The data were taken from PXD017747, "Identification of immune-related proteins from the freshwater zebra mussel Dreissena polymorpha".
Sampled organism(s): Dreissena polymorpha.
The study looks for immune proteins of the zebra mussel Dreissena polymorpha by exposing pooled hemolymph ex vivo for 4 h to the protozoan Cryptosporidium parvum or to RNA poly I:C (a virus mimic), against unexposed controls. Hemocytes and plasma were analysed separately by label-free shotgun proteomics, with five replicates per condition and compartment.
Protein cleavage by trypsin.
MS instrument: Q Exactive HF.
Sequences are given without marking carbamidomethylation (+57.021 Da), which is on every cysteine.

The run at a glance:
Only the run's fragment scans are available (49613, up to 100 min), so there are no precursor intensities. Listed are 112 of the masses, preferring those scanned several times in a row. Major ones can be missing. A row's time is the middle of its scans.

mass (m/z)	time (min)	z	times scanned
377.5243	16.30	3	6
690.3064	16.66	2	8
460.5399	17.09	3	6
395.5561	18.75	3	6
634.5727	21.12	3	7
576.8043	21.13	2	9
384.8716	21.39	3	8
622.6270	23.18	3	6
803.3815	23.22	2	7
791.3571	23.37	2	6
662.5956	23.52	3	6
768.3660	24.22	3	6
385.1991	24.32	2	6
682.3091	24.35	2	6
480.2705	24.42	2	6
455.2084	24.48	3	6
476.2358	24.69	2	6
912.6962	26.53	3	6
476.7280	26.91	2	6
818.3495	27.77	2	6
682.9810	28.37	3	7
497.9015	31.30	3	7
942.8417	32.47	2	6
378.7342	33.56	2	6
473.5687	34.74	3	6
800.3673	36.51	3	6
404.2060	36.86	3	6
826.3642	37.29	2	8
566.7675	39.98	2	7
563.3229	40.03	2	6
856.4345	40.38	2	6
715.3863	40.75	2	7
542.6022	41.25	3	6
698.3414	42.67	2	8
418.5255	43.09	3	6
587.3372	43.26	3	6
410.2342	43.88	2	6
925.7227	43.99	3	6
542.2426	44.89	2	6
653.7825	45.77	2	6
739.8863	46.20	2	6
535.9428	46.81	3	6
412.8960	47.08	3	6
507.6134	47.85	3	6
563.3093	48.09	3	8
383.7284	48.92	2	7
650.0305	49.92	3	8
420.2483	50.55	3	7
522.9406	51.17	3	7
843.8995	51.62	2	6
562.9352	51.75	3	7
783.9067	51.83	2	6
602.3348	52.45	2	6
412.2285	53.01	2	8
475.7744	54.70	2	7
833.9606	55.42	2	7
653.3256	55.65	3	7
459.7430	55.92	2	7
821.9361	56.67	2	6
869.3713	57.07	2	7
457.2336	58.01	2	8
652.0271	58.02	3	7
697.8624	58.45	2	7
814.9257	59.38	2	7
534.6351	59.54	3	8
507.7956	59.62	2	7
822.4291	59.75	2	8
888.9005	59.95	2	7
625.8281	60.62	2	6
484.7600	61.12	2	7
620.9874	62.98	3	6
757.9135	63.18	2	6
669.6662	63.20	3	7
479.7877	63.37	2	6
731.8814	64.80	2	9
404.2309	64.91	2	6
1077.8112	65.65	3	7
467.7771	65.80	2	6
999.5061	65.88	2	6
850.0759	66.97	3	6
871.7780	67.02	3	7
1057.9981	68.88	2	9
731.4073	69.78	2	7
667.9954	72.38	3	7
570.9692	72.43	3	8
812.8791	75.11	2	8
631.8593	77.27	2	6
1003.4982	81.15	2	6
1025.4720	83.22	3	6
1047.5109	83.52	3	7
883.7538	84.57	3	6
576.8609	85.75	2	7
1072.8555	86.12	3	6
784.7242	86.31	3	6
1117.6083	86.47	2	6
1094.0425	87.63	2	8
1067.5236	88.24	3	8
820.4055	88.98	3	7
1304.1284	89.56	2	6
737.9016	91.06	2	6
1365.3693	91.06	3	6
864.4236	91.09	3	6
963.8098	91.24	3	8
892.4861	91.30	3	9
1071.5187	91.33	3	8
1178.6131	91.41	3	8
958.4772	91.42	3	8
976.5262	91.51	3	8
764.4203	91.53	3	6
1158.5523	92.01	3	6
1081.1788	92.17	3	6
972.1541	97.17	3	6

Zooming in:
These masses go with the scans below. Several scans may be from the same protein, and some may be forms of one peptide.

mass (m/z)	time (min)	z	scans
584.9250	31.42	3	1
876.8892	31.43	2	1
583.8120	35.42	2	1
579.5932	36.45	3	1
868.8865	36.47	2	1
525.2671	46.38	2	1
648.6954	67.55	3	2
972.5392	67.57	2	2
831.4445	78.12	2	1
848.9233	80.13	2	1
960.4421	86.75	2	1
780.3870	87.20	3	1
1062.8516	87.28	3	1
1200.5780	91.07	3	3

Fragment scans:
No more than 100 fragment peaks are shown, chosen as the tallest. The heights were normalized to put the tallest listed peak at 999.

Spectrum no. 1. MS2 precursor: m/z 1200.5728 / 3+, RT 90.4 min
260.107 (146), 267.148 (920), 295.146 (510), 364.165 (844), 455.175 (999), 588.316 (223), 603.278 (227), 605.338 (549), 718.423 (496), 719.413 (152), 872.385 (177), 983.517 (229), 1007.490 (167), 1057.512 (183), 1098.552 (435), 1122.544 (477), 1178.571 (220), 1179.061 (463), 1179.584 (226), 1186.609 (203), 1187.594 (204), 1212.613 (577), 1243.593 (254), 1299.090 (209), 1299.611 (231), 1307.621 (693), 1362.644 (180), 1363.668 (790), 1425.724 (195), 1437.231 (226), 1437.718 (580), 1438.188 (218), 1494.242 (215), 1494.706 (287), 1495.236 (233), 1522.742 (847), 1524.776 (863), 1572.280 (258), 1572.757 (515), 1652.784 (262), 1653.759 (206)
Peptide matches:
  FFCVGNFIQEIETCRGDVGGVYMAELPYLGR as its M+2 isotope: 0.85
  something unlisted: 0.15
Labelled peaks:
260.11 int(CV)
267.15 a2+
295.15 b2+
455.18 b3+
588.32 y5-NH3+
605.34 y5+
718.42 y6+
872.39 b7+
1057.51 y19++
1178.57 y21++
1212.61 y10+
1363.67 y24++
1425.72 y13+
1494.24 y26++
1522.74 y27++
1524.78 y14+
1572.28 y28++

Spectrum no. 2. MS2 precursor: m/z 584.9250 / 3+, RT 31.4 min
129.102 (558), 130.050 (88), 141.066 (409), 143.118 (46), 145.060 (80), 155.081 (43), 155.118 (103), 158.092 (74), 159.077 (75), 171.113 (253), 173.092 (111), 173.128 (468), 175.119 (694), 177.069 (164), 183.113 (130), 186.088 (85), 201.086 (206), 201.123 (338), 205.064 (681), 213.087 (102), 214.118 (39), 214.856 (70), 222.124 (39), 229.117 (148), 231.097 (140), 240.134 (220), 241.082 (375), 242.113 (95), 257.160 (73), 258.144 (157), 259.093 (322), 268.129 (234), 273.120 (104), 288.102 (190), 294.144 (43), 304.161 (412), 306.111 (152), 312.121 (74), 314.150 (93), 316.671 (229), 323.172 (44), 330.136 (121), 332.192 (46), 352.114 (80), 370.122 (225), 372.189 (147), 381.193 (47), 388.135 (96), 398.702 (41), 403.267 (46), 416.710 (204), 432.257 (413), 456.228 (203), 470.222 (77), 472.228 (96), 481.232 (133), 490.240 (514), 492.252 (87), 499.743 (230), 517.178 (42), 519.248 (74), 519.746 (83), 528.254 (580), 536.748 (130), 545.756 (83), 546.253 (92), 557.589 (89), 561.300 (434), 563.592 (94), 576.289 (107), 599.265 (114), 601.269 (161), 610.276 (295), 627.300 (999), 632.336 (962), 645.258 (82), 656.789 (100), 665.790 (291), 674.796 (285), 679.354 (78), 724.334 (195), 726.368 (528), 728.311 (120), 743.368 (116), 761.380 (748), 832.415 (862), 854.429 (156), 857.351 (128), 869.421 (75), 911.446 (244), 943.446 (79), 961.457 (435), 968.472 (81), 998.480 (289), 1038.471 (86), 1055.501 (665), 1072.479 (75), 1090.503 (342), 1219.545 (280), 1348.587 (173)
Peptide matches:
  M[+15.9949]GTVEEEEAEAEKER: 0.99
Labelled peaks:
141.07 b2-CH4SO+
158.09 y1-NH3+
159.08 int(GT)
173.09 int(EA-CO)
173.13 int(TV-CO)
175.12 y1+
177.07 a2+
183.11 int(TV-H2O)
201.09 int(EA)
201.12 int(TV)
205.06 b2+
229.12 int(VE)
231.10 int(EE-CO)
241.08 int(EE-H2O)
242.11 b3-CH4SO+
259.09 int(EE)
288.10 b3-H2O+
304.16 y2+
306.11 b3+
316.67 y5++
370.12 int(EEE-H2O)
372.19 y6-H2O++
381.19 y6++
388.14 int(EEE)
416.71 y7++
432.26 y3+
470.22 b5-CH4SO+
472.23 y8-H2O++
481.23 y8++
517.18 int(EEEE)
536.75 y9-H2O++
545.76 y9++
546.25 y9++ isotope
561.30 y4+
563.59 prec-CH4SO+++
599.27 b6-CH4SO+
601.27 y10-H2O++
610.28 y10++
632.34 y5+
645.26 b6-H2O+
665.79 y11-H2O++
674.80 y11++
724.33 y12++
728.31 b7-CH4SO+
743.37 y6-H2O+
761.38 y6+
832.42 y7+
857.35 b8-CH4SO+
943.45 y8-H2O+
961.46 y8+
1090.50 y9+
1219.55 y10+
1348.59 y11+
Further peaks fit a co-eluting peptide: IGSGQVHWER (2+, m/z 584.80): b2+ 171.11, b3+ 258.14, y3+ 490.24, y4+ 627.30, b7+ 679.35, y5+ 726.37, y6+ 854.43, y7+ 911.45, y8+ 998.48, y9+ 1055.50

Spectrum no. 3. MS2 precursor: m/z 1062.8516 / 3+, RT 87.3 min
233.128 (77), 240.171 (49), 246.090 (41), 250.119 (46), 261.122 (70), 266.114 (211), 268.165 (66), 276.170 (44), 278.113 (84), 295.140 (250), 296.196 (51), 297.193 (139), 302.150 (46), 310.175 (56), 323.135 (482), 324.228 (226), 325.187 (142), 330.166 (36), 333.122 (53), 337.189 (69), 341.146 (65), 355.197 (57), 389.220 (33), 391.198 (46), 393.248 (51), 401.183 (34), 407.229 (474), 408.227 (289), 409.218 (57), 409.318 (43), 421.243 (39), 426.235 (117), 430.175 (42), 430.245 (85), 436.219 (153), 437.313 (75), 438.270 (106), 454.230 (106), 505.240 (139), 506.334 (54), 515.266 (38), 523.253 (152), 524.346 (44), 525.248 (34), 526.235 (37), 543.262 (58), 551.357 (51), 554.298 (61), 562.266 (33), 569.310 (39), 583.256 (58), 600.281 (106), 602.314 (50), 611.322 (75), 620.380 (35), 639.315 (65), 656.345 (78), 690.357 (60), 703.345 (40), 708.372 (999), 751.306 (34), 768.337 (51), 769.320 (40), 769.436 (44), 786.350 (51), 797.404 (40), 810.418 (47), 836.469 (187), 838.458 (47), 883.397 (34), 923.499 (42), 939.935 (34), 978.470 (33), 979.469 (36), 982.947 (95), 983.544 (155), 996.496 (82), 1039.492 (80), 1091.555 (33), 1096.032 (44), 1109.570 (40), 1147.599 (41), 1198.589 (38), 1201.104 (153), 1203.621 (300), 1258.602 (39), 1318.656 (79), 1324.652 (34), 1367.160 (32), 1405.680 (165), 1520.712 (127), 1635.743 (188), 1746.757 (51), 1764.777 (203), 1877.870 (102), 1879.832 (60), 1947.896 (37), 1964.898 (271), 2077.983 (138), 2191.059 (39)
Peptide matches:
  EGPGLSMNPLLLSLEDDSDGYFKPGFPYK: 0.75
  something unlisted: 0.25
Labelled peaks:
233.13 int(PY-CO)
246.09 int(MN)
261.12 int(PY)
266.11 b3-H2O+
268.17 int(PGL)
276.17 int(FK)
302.15 int(PGF)
310.18 y2+
323.14 b4-H2O+
324.23 int(PLL)
325.19 int(NPL)
330.17 int(SLE)
333.12 int(SMN)
341.15 b4+
355.20 int(PGLS)
389.22 y3-H2O+
407.23 y3+
426.24 a5+
430.18 int(SMNP)
430.25 int(FKPG)
436.22 b5-H2O+
437.31 int(PLLL)
438.27 int(NPLL)
454.23 b5+
523.25 b6-H2O+
524.35 int(PLLLS)
554.30 y4+
562.27 int(PGFPY)
600.28 int(PGLSMN)
602.31 y10++
611.32 y5+
703.35 y12++
708.37 y6+
768.34 b8-H2O+
769.32 b8-NH3+
786.35 b8+
836.47 y7+
883.40 b9+
978.47 b10-H2O+
979.47 b10-NH3+
982.95 y17++
983.54 y8+
996.50 b10+
1039.49 y18++
1091.56 b11-H2O+
1096.03 y19++
1109.57 b11+
1201.10 y21++
1203.62 y10+
1318.66 y11+
1367.16 y24++
1405.68 y12+
1520.71 y13+
1635.74 y14+
1746.76 y15-H2O+
1764.78 y15+
1877.87 y16+
1964.90 y17+
2077.98 y18+
2191.06 y19+

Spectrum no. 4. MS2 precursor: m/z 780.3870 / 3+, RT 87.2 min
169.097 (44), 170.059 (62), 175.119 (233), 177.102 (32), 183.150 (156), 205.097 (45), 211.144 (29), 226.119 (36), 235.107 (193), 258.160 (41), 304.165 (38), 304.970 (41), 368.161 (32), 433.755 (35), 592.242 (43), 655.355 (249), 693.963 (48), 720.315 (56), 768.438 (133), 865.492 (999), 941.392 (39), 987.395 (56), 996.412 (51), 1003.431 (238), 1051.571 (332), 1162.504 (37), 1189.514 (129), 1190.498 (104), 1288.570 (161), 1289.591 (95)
Peptide matches:
  GFSYHQGPEWVWPIGYFLR: 0.99
Labelled peaks:
175.12 y1+
177.10 a2+
183.15 int(PI-CO)
205.10 b2+
211.14 int(PI)
235.11 int(FS)
368.16 int(GYF)
592.24 b5+
655.36 y5+
720.32 b6+
768.44 y6+
865.49 y7+
1003.43 b9+
1051.57 y8+
1189.51 b10+
1288.57 b11+

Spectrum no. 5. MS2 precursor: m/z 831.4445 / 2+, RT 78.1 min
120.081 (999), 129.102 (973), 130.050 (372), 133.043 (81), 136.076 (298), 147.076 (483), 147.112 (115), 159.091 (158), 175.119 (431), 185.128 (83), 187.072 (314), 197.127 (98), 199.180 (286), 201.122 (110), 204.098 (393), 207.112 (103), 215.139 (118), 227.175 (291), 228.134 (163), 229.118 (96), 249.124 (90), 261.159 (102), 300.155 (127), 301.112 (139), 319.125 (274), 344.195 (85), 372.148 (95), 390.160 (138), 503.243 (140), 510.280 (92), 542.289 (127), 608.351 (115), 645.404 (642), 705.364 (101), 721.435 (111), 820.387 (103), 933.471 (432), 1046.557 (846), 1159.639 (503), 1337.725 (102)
Peptide matches:
  VGAEGKYDLLILADGQ: 0.99
Labelled peaks:
129.10 a2+
130.05 y1-NH3+
136.08 immonium Y
147.08 y1+
185.13 int(LA)
187.07 y2-NH3+
199.18 int(LL-CO)
201.12 int(DL-CO)
204.10 y2+
227.18 int(LL)
228.13 b3+
229.12 int(DL)
300.16 int(LAD)
301.11 y3-H2O+
319.13 y3+
372.15 y4-H2O+
390.16 y4+
503.24 y5+
542.29 b6+
705.36 b7+
820.39 b8+
933.47 b9+
1046.56 b10+
1159.64 b11+

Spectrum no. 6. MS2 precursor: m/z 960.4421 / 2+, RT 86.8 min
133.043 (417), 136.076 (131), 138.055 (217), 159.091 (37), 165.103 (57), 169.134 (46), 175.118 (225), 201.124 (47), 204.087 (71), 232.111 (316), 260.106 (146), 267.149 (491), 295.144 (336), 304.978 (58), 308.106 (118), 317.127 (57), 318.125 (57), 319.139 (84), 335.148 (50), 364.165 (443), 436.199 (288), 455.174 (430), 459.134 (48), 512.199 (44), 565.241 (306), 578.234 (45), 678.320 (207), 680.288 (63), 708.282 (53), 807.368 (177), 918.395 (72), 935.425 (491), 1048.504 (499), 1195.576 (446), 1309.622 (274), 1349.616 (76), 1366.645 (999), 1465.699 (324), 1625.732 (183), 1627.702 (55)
Peptide matches:
  FFCVGNFIQEIETCR: 0.99
Labelled peaks:
133.04 immonium C(cam)
175.12 y1+
232.11 int(CV-CO)
260.11 int(CV)
267.15 a2+
295.14 b2+
308.11 int(FC)
317.13 int(CVG)
318.13 y2-NH3+
319.14 int(GNF)
335.15 y2+
436.20 y3+
455.17 b3+
565.24 y4+
678.32 y5+
708.28 b6-NH3+
807.37 y6+
918.40 y7-NH3+
935.43 y7+
1048.50 y8+
1195.58 y9+
1309.62 y10+
1349.62 y11-NH3+
1366.65 y11+
1465.70 y12+
1625.73 y13+

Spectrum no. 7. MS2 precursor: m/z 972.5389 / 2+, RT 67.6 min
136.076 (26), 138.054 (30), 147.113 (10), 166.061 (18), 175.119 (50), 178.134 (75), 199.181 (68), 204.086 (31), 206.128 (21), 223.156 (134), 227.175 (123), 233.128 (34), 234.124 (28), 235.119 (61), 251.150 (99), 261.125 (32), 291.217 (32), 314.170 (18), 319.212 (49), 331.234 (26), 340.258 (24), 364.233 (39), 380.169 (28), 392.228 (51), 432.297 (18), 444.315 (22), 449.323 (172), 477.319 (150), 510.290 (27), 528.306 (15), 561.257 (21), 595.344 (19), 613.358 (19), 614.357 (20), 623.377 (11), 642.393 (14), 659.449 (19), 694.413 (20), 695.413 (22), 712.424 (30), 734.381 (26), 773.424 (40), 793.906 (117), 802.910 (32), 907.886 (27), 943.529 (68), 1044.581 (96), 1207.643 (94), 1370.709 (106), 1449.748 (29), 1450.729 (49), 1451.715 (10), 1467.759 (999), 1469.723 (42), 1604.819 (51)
Peptide matches:
  IILHPYYTGLSNINGIR: 0.99
Labelled peaks:
136.08 immonium Y
175.12 y1+
199.18 a2+
223.16 int(LH-CO)
227.18 b2+
233.13 int(PY-CO)
235.12 int(HP)
251.15 int(LH)
261.13 int(PY)
340.26 b3+
364.23 int(ILH)
449.32 a4+
477.32 b4+
734.38 y13++
773.42 y7+
793.91 y14-H2O++
802.91 y14++
943.53 y9+
1044.58 y10+
1207.64 y11+
1370.71 y12+
1449.75 y13-H2O+
1450.73 y13-NH3+
1467.76 y13+
1604.82 y14+

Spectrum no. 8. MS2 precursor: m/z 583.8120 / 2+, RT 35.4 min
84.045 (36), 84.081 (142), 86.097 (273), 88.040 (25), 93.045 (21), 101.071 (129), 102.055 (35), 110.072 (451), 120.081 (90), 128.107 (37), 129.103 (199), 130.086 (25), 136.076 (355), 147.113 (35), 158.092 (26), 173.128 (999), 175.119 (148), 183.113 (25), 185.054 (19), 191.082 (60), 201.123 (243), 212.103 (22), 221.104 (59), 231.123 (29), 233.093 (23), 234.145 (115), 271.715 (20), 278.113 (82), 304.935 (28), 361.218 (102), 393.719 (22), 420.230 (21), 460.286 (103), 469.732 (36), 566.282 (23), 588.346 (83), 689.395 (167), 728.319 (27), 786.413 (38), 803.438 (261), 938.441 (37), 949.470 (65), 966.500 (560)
Peptide matches:
  TVYNTQVSVR: 0.99
Labelled peaks:
84.05 immonium Q-NH3
101.07 immonium Q
136.08 immonium Y
158.09 y1-NH3+
173.13 a2+
175.12 y1+
183.11 b2-H2O+
201.12 b2+
278.11 int(YN)
361.22 y3+
460.29 y4+
588.35 y5+
689.40 y6+
786.41 y7-NH3+
803.44 y7+
949.47 y8-NH3+
966.50 y8+

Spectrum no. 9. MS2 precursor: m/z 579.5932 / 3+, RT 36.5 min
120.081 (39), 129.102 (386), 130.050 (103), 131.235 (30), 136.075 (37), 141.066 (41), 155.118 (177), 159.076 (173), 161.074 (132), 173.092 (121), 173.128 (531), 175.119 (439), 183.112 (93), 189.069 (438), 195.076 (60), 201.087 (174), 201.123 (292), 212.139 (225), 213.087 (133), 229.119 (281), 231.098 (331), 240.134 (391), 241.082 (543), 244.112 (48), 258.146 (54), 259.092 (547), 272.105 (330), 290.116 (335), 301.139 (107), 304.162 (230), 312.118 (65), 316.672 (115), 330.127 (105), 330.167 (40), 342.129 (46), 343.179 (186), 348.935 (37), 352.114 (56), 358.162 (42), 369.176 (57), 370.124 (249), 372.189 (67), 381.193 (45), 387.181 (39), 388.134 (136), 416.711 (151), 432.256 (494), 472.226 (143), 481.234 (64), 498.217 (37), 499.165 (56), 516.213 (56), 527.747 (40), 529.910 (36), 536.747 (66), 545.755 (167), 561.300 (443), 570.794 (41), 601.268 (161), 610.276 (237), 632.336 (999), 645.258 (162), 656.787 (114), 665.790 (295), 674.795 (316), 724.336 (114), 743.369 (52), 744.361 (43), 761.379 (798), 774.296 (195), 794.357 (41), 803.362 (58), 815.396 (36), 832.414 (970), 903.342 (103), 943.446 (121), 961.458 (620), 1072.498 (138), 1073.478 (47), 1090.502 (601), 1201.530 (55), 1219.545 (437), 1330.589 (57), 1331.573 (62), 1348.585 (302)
Against scan 2, this peptide measures about 16.00 Da lighter. Shared peaks include scan 2's y8++, y9+, y9++, y10+, y10++, y11+, y11++ and y12++. Moved by the same mass: that scan's b2+ to 189.07, b3+ to 290.12.
Peptide matches:
  MGTVEEEEAEAEKER: 0.99
Labelled peaks:
141.07 int(GT-H2O)
159.08 int(GT)
161.07 a2+
173.09 int(EA-CO)
173.13 int(TV-CO)
175.12 y1+
183.11 int(TV-H2O)
189.07 b2+
201.09 int(EA)
201.12 int(TV)
229.12 int(VE)
231.10 int(EE-CO)
240.13 int(EK-H2O)
241.08 int(EE-H2O)
258.15 int(EK)
259.09 int(EE)
272.11 b3-H2O+
290.12 b3+
304.16 y2+
312.12 int(EEA-H2O)
316.67 y5++
330.13 int(EEA)
330.17 int(TVE)
358.16 int(VEE)
370.12 int(EEE-H2O)
372.19 y6-H2O++
381.19 y6++
388.13 int(EEE)
416.71 y7++
432.26 y3+
472.23 y8-H2O++
481.23 y8++
536.75 y9-H2O++
545.76 y9++
561.30 y4+
601.27 y10-H2O++
610.28 y10++
632.34 y5+
665.79 y11-H2O++
674.80 y11++
724.34 y12++
743.37 y6-H2O+
761.38 y6+
794.36 y14-H2O++
803.36 y14++
815.40 y7-NH3+
832.41 y7+
943.45 y8-H2O+
961.46 y8+
1072.50 y9-H2O+
1073.48 y9-NH3+
1090.50 y9+
1201.53 y10-H2O+
1219.55 y10+
1348.59 y11+

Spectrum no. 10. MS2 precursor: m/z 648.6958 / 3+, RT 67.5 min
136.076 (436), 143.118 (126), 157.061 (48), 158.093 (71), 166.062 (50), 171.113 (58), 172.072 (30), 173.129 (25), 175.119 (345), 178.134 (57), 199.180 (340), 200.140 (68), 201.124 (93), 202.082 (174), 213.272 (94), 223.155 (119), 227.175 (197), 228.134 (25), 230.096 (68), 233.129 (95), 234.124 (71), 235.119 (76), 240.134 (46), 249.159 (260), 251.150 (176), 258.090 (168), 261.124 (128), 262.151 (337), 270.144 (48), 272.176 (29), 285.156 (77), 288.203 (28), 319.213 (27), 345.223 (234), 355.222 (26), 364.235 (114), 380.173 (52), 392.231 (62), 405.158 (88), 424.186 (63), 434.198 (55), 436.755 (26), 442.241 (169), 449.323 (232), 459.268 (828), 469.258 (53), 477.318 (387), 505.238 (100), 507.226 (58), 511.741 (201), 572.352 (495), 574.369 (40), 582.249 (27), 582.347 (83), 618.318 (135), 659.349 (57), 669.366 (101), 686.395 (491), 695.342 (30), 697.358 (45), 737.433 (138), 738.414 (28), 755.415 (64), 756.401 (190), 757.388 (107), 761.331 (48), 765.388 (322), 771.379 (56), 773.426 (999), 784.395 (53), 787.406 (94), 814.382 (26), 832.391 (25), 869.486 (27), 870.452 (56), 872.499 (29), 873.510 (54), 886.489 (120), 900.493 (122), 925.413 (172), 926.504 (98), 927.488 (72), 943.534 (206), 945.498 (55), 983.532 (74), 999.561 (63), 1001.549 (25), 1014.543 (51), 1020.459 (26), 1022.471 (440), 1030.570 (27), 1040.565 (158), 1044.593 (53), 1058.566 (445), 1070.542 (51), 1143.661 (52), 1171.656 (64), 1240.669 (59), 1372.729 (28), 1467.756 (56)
The same neutral mass as scan 7, at another charge and at about the same time. Recurring here: scan 7's b2+, b4+, y1+, y7+, y9+, y10+ and y13+.
Peptide matches:
  IILHPYYTGLSNINGIR: 0.99
Labelled peaks:
136.08 immonium Y
143.12 int(GL-CO)
158.09 y1-NH3+
171.11 int(GL)
172.07 int(NG)
173.13 int(LS-CO)
175.12 y1+
199.18 a2+
200.14 int(NI-CO)
201.12 int(LS)
202.08 int(SN)
223.16 int(LH-CO)
227.18 b2+
228.13 int(NI)
233.13 int(PY-CO)
235.12 int(HP)
251.15 int(LH)
261.12 int(PY)
285.16 int(ING)
288.20 y2+
345.22 y3+
364.24 int(ILH)
424.19 int(PYY)
442.24 y4-NH3+
449.32 a4+
459.27 y4+
477.32 b4+
572.35 y5+
574.37 b5+
669.37 y6-NH3+
686.40 y6+
695.34 int(PYYTGL)
737.43 b6+
755.42 y7-H2O+
756.40 y7-NH3+
773.43 y7+
869.49 y8-NH3+
872.50 a7+
900.49 b7+
926.50 y9-NH3+
943.53 y9+
983.53 b8-H2O+
1001.55 b8+
1030.57 a9+
1040.57 b9-H2O+
1044.59 y10+
1058.57 b9+
1143.66 a10+
1171.66 b10+
1240.67 b11-H2O+
1372.73 b12+
1467.76 y13+

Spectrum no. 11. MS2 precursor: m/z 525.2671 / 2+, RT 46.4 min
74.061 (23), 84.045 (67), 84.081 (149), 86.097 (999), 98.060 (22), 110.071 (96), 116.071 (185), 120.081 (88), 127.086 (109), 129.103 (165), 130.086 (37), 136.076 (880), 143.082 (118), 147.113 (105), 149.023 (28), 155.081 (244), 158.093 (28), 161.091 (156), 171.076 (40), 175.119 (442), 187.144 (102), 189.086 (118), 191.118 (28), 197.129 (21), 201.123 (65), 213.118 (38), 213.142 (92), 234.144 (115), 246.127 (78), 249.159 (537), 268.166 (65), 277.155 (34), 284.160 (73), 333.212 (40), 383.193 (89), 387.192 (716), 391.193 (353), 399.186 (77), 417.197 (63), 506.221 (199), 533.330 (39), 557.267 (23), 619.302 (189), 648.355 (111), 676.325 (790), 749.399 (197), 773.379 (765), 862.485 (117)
Peptide matches:
  LYPGLDTDR: 0.99
Labelled peaks:
74.06 immonium T
86.10 immonium L/I
127.09 int(PG-CO)
136.08 immonium Y
155.08 int(PG)
158.09 y1-NH3+
175.12 y1+
249.16 a2+
268.17 int(PGL)
277.16 b2+
383.19 int(PGLD)
387.19 y7++
391.19 y3+
506.22 y4+
619.30 y5+
676.33 y6+
773.38 y7+
Further peaks fit a co-eluting peptide: STLTDSLVSK (2+, m/z 525.79): y1+ 147.11, b2+ 189.09, y2+ 234.14, y3+ 333.21, y5+ 533.33, y6+ 648.36, y7+ 749.40, y8+ 862.49

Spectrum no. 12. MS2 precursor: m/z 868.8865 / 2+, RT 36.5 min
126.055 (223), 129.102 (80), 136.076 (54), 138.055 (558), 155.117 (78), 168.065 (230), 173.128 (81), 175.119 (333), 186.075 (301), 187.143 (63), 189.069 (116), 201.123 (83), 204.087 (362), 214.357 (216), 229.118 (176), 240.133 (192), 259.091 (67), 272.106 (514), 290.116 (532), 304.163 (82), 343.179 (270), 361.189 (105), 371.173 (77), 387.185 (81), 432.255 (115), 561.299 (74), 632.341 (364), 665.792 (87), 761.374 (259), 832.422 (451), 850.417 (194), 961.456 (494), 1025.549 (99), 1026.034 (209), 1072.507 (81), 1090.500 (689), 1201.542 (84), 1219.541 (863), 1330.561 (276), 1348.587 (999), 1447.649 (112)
Same neutral mass as scan 9, at another charge and at about the same time. Recurring here: scan 9's y4+, y5+, y6+, y7+, y8+, y9+, y10+ and y11+.
Peptide matches:
  MGTVEEEEAEAEKER: 0.99
Labelled peaks:
173.13 int(TV-CO)
175.12 y1+
189.07 b2+
201.12 int(TV)
229.12 int(VE)
259.09 int(EE)
272.11 b3-H2O+
290.12 b3+
304.16 y2+
371.17 b4-H2O+
387.19 int(EKE)
432.26 y3+
561.30 y4+
632.34 y5+
665.79 y11-H2O++
761.37 y6+
832.42 y7+
961.46 y8+
1090.50 y9+
1201.54 y10-H2O+
1219.54 y10+
1330.56 y11-H2O+
1348.59 y11+
1447.65 y12+

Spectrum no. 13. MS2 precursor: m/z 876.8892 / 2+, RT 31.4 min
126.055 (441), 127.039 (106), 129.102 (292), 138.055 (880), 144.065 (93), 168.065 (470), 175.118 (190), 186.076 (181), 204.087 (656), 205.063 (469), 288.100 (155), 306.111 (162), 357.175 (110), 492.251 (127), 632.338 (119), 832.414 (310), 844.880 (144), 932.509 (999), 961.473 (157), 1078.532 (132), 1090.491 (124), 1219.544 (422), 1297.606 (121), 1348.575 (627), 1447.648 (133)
The same neutral mass as scan 2, in a different charge state and at about the same time. Recurring here: that scan's b2+, b3+, y1+, y5+, y7+, y9+, y10+ and y11+.
Peptide matches:
  M[+15.9949]GTVEEEEAEAEKER: 0.90
Labelled peaks:
175.12 y1+
205.06 b2+
288.10 b3-H2O+
306.11 b3+
632.34 y5+
832.41 y7+
844.88 prec-CH4SO++
1090.49 y9+
1219.54 y10+
1348.58 y11+
1447.65 y12+

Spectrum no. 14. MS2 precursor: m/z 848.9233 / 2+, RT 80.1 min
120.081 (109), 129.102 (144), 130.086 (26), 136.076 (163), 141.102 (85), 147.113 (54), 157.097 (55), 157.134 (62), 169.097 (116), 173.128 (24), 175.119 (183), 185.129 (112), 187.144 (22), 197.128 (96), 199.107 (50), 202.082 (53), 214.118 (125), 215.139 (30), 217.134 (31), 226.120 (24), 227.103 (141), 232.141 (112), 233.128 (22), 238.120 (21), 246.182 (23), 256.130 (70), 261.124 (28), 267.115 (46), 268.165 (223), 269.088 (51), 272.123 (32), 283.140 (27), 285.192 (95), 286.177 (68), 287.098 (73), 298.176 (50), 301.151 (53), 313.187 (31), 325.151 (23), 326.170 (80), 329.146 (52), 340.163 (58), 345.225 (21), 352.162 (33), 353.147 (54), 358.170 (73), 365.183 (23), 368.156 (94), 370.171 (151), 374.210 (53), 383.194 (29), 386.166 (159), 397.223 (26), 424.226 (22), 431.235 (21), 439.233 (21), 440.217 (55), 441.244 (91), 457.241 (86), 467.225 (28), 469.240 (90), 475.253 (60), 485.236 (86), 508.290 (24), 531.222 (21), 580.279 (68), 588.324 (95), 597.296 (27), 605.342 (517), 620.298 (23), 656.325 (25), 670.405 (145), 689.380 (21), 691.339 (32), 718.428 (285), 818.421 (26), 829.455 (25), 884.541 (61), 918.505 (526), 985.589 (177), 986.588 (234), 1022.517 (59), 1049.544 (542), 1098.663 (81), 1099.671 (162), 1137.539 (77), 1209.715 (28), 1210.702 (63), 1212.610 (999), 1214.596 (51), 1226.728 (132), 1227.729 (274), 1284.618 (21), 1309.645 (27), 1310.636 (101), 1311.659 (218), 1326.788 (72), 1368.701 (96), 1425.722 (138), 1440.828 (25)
Peptide matches:
  GDVGGVYMAELPYLGR: 0.99
Labelled peaks:
129.10 int(VG-CO)
136.08 immonium Y
157.10 int(VG)
175.12 y1+
214.12 int(VGG)
232.14 y2+
233.13 int(PY-CO)
261.12 int(PY)
272.12 b3+
301.15 a4+
313.19 int(VGGV)
329.15 b4+
345.23 y3+
358.17 a5+
368.16 b5-H2O+
374.21 int(LPY)
386.17 b5+
457.24 a6+
467.23 b6-H2O+
485.24 b6+
508.29 y4+
605.34 y5+
718.43 y6+
829.46 y7-H2O+
918.51 y8+
1049.54 y9+
1212.61 y10+
1368.70 y12+
1425.72 y13+

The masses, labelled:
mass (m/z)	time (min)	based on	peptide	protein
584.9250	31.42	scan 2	M[+15.9949]GTVEEEEAEAEKER	Peptidase S1 domain-containing protein (A0A9D4FGA7)
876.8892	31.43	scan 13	M[+15.9949]GTVEEEEAEAEKER	Peptidase S1 domain-containing protein (A0A9D4FGA7)
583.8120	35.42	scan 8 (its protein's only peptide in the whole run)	TVYNTQVSVR	Uncharacterized protein (A0A9D4HTS2) (rests on one peptide)
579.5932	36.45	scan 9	MGTVEEEEAEAEKER	Peptidase S1 domain-containing protein (A0A9D4FGA7)
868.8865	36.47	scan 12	MGTVEEEEAEAEKER	Peptidase S1 domain-containing protein (A0A9D4FGA7)
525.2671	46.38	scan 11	LYPGLDTDR	Peptidase S1 domain-containing protein (A0A9D4FGA7)
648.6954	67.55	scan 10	IILHPYYTGLSNINGIR	Peptidase S1 domain-containing protein (A0A9D4FGA7)
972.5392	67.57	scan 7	IILHPYYTGLSNINGIR	Peptidase S1 domain-containing protein (A0A9D4FGA7)
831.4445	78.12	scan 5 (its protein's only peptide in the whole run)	VGAEGKYDLLILADGQ	MIB/HERC2 domain-containing protein (A0A9D4HJA2) (rests on one peptide)
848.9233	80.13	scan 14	GDVGGVYMAELPYLGR	Peptidase S1 domain-containing protein (A0A9D4FGA7)
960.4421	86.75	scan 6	FFCVGNFIQEIETCR	Peptidase S1 domain-containing protein (A0A9D4FGA7)
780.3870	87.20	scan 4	GFSYHQGPEWVWPIGYFLR	Glycogen debranching enzyme C-terminal domain-containing protein (A0A9D4EF75)
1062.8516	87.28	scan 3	EGPGLSMNPLLLSLEDDSDGYFKPGFPYK (uncertain)	-
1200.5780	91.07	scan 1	FFCVGNFIQEIETCRGDVGGVYMAELPYLGR as its M+2 isotope	Peptidase S1 domain-containing protein (A0A9D4FGA7)

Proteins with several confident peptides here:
- Scans 1, 2, 6, 7, 9, 10, 11, 12, 13 and 14: 6 peptides of Peptidase S1 domain-containing protein (DPMN_149688, A0A9D4FGA7). These scans cover residues 269-285, 375-414 and 458-472 of its 513 residues.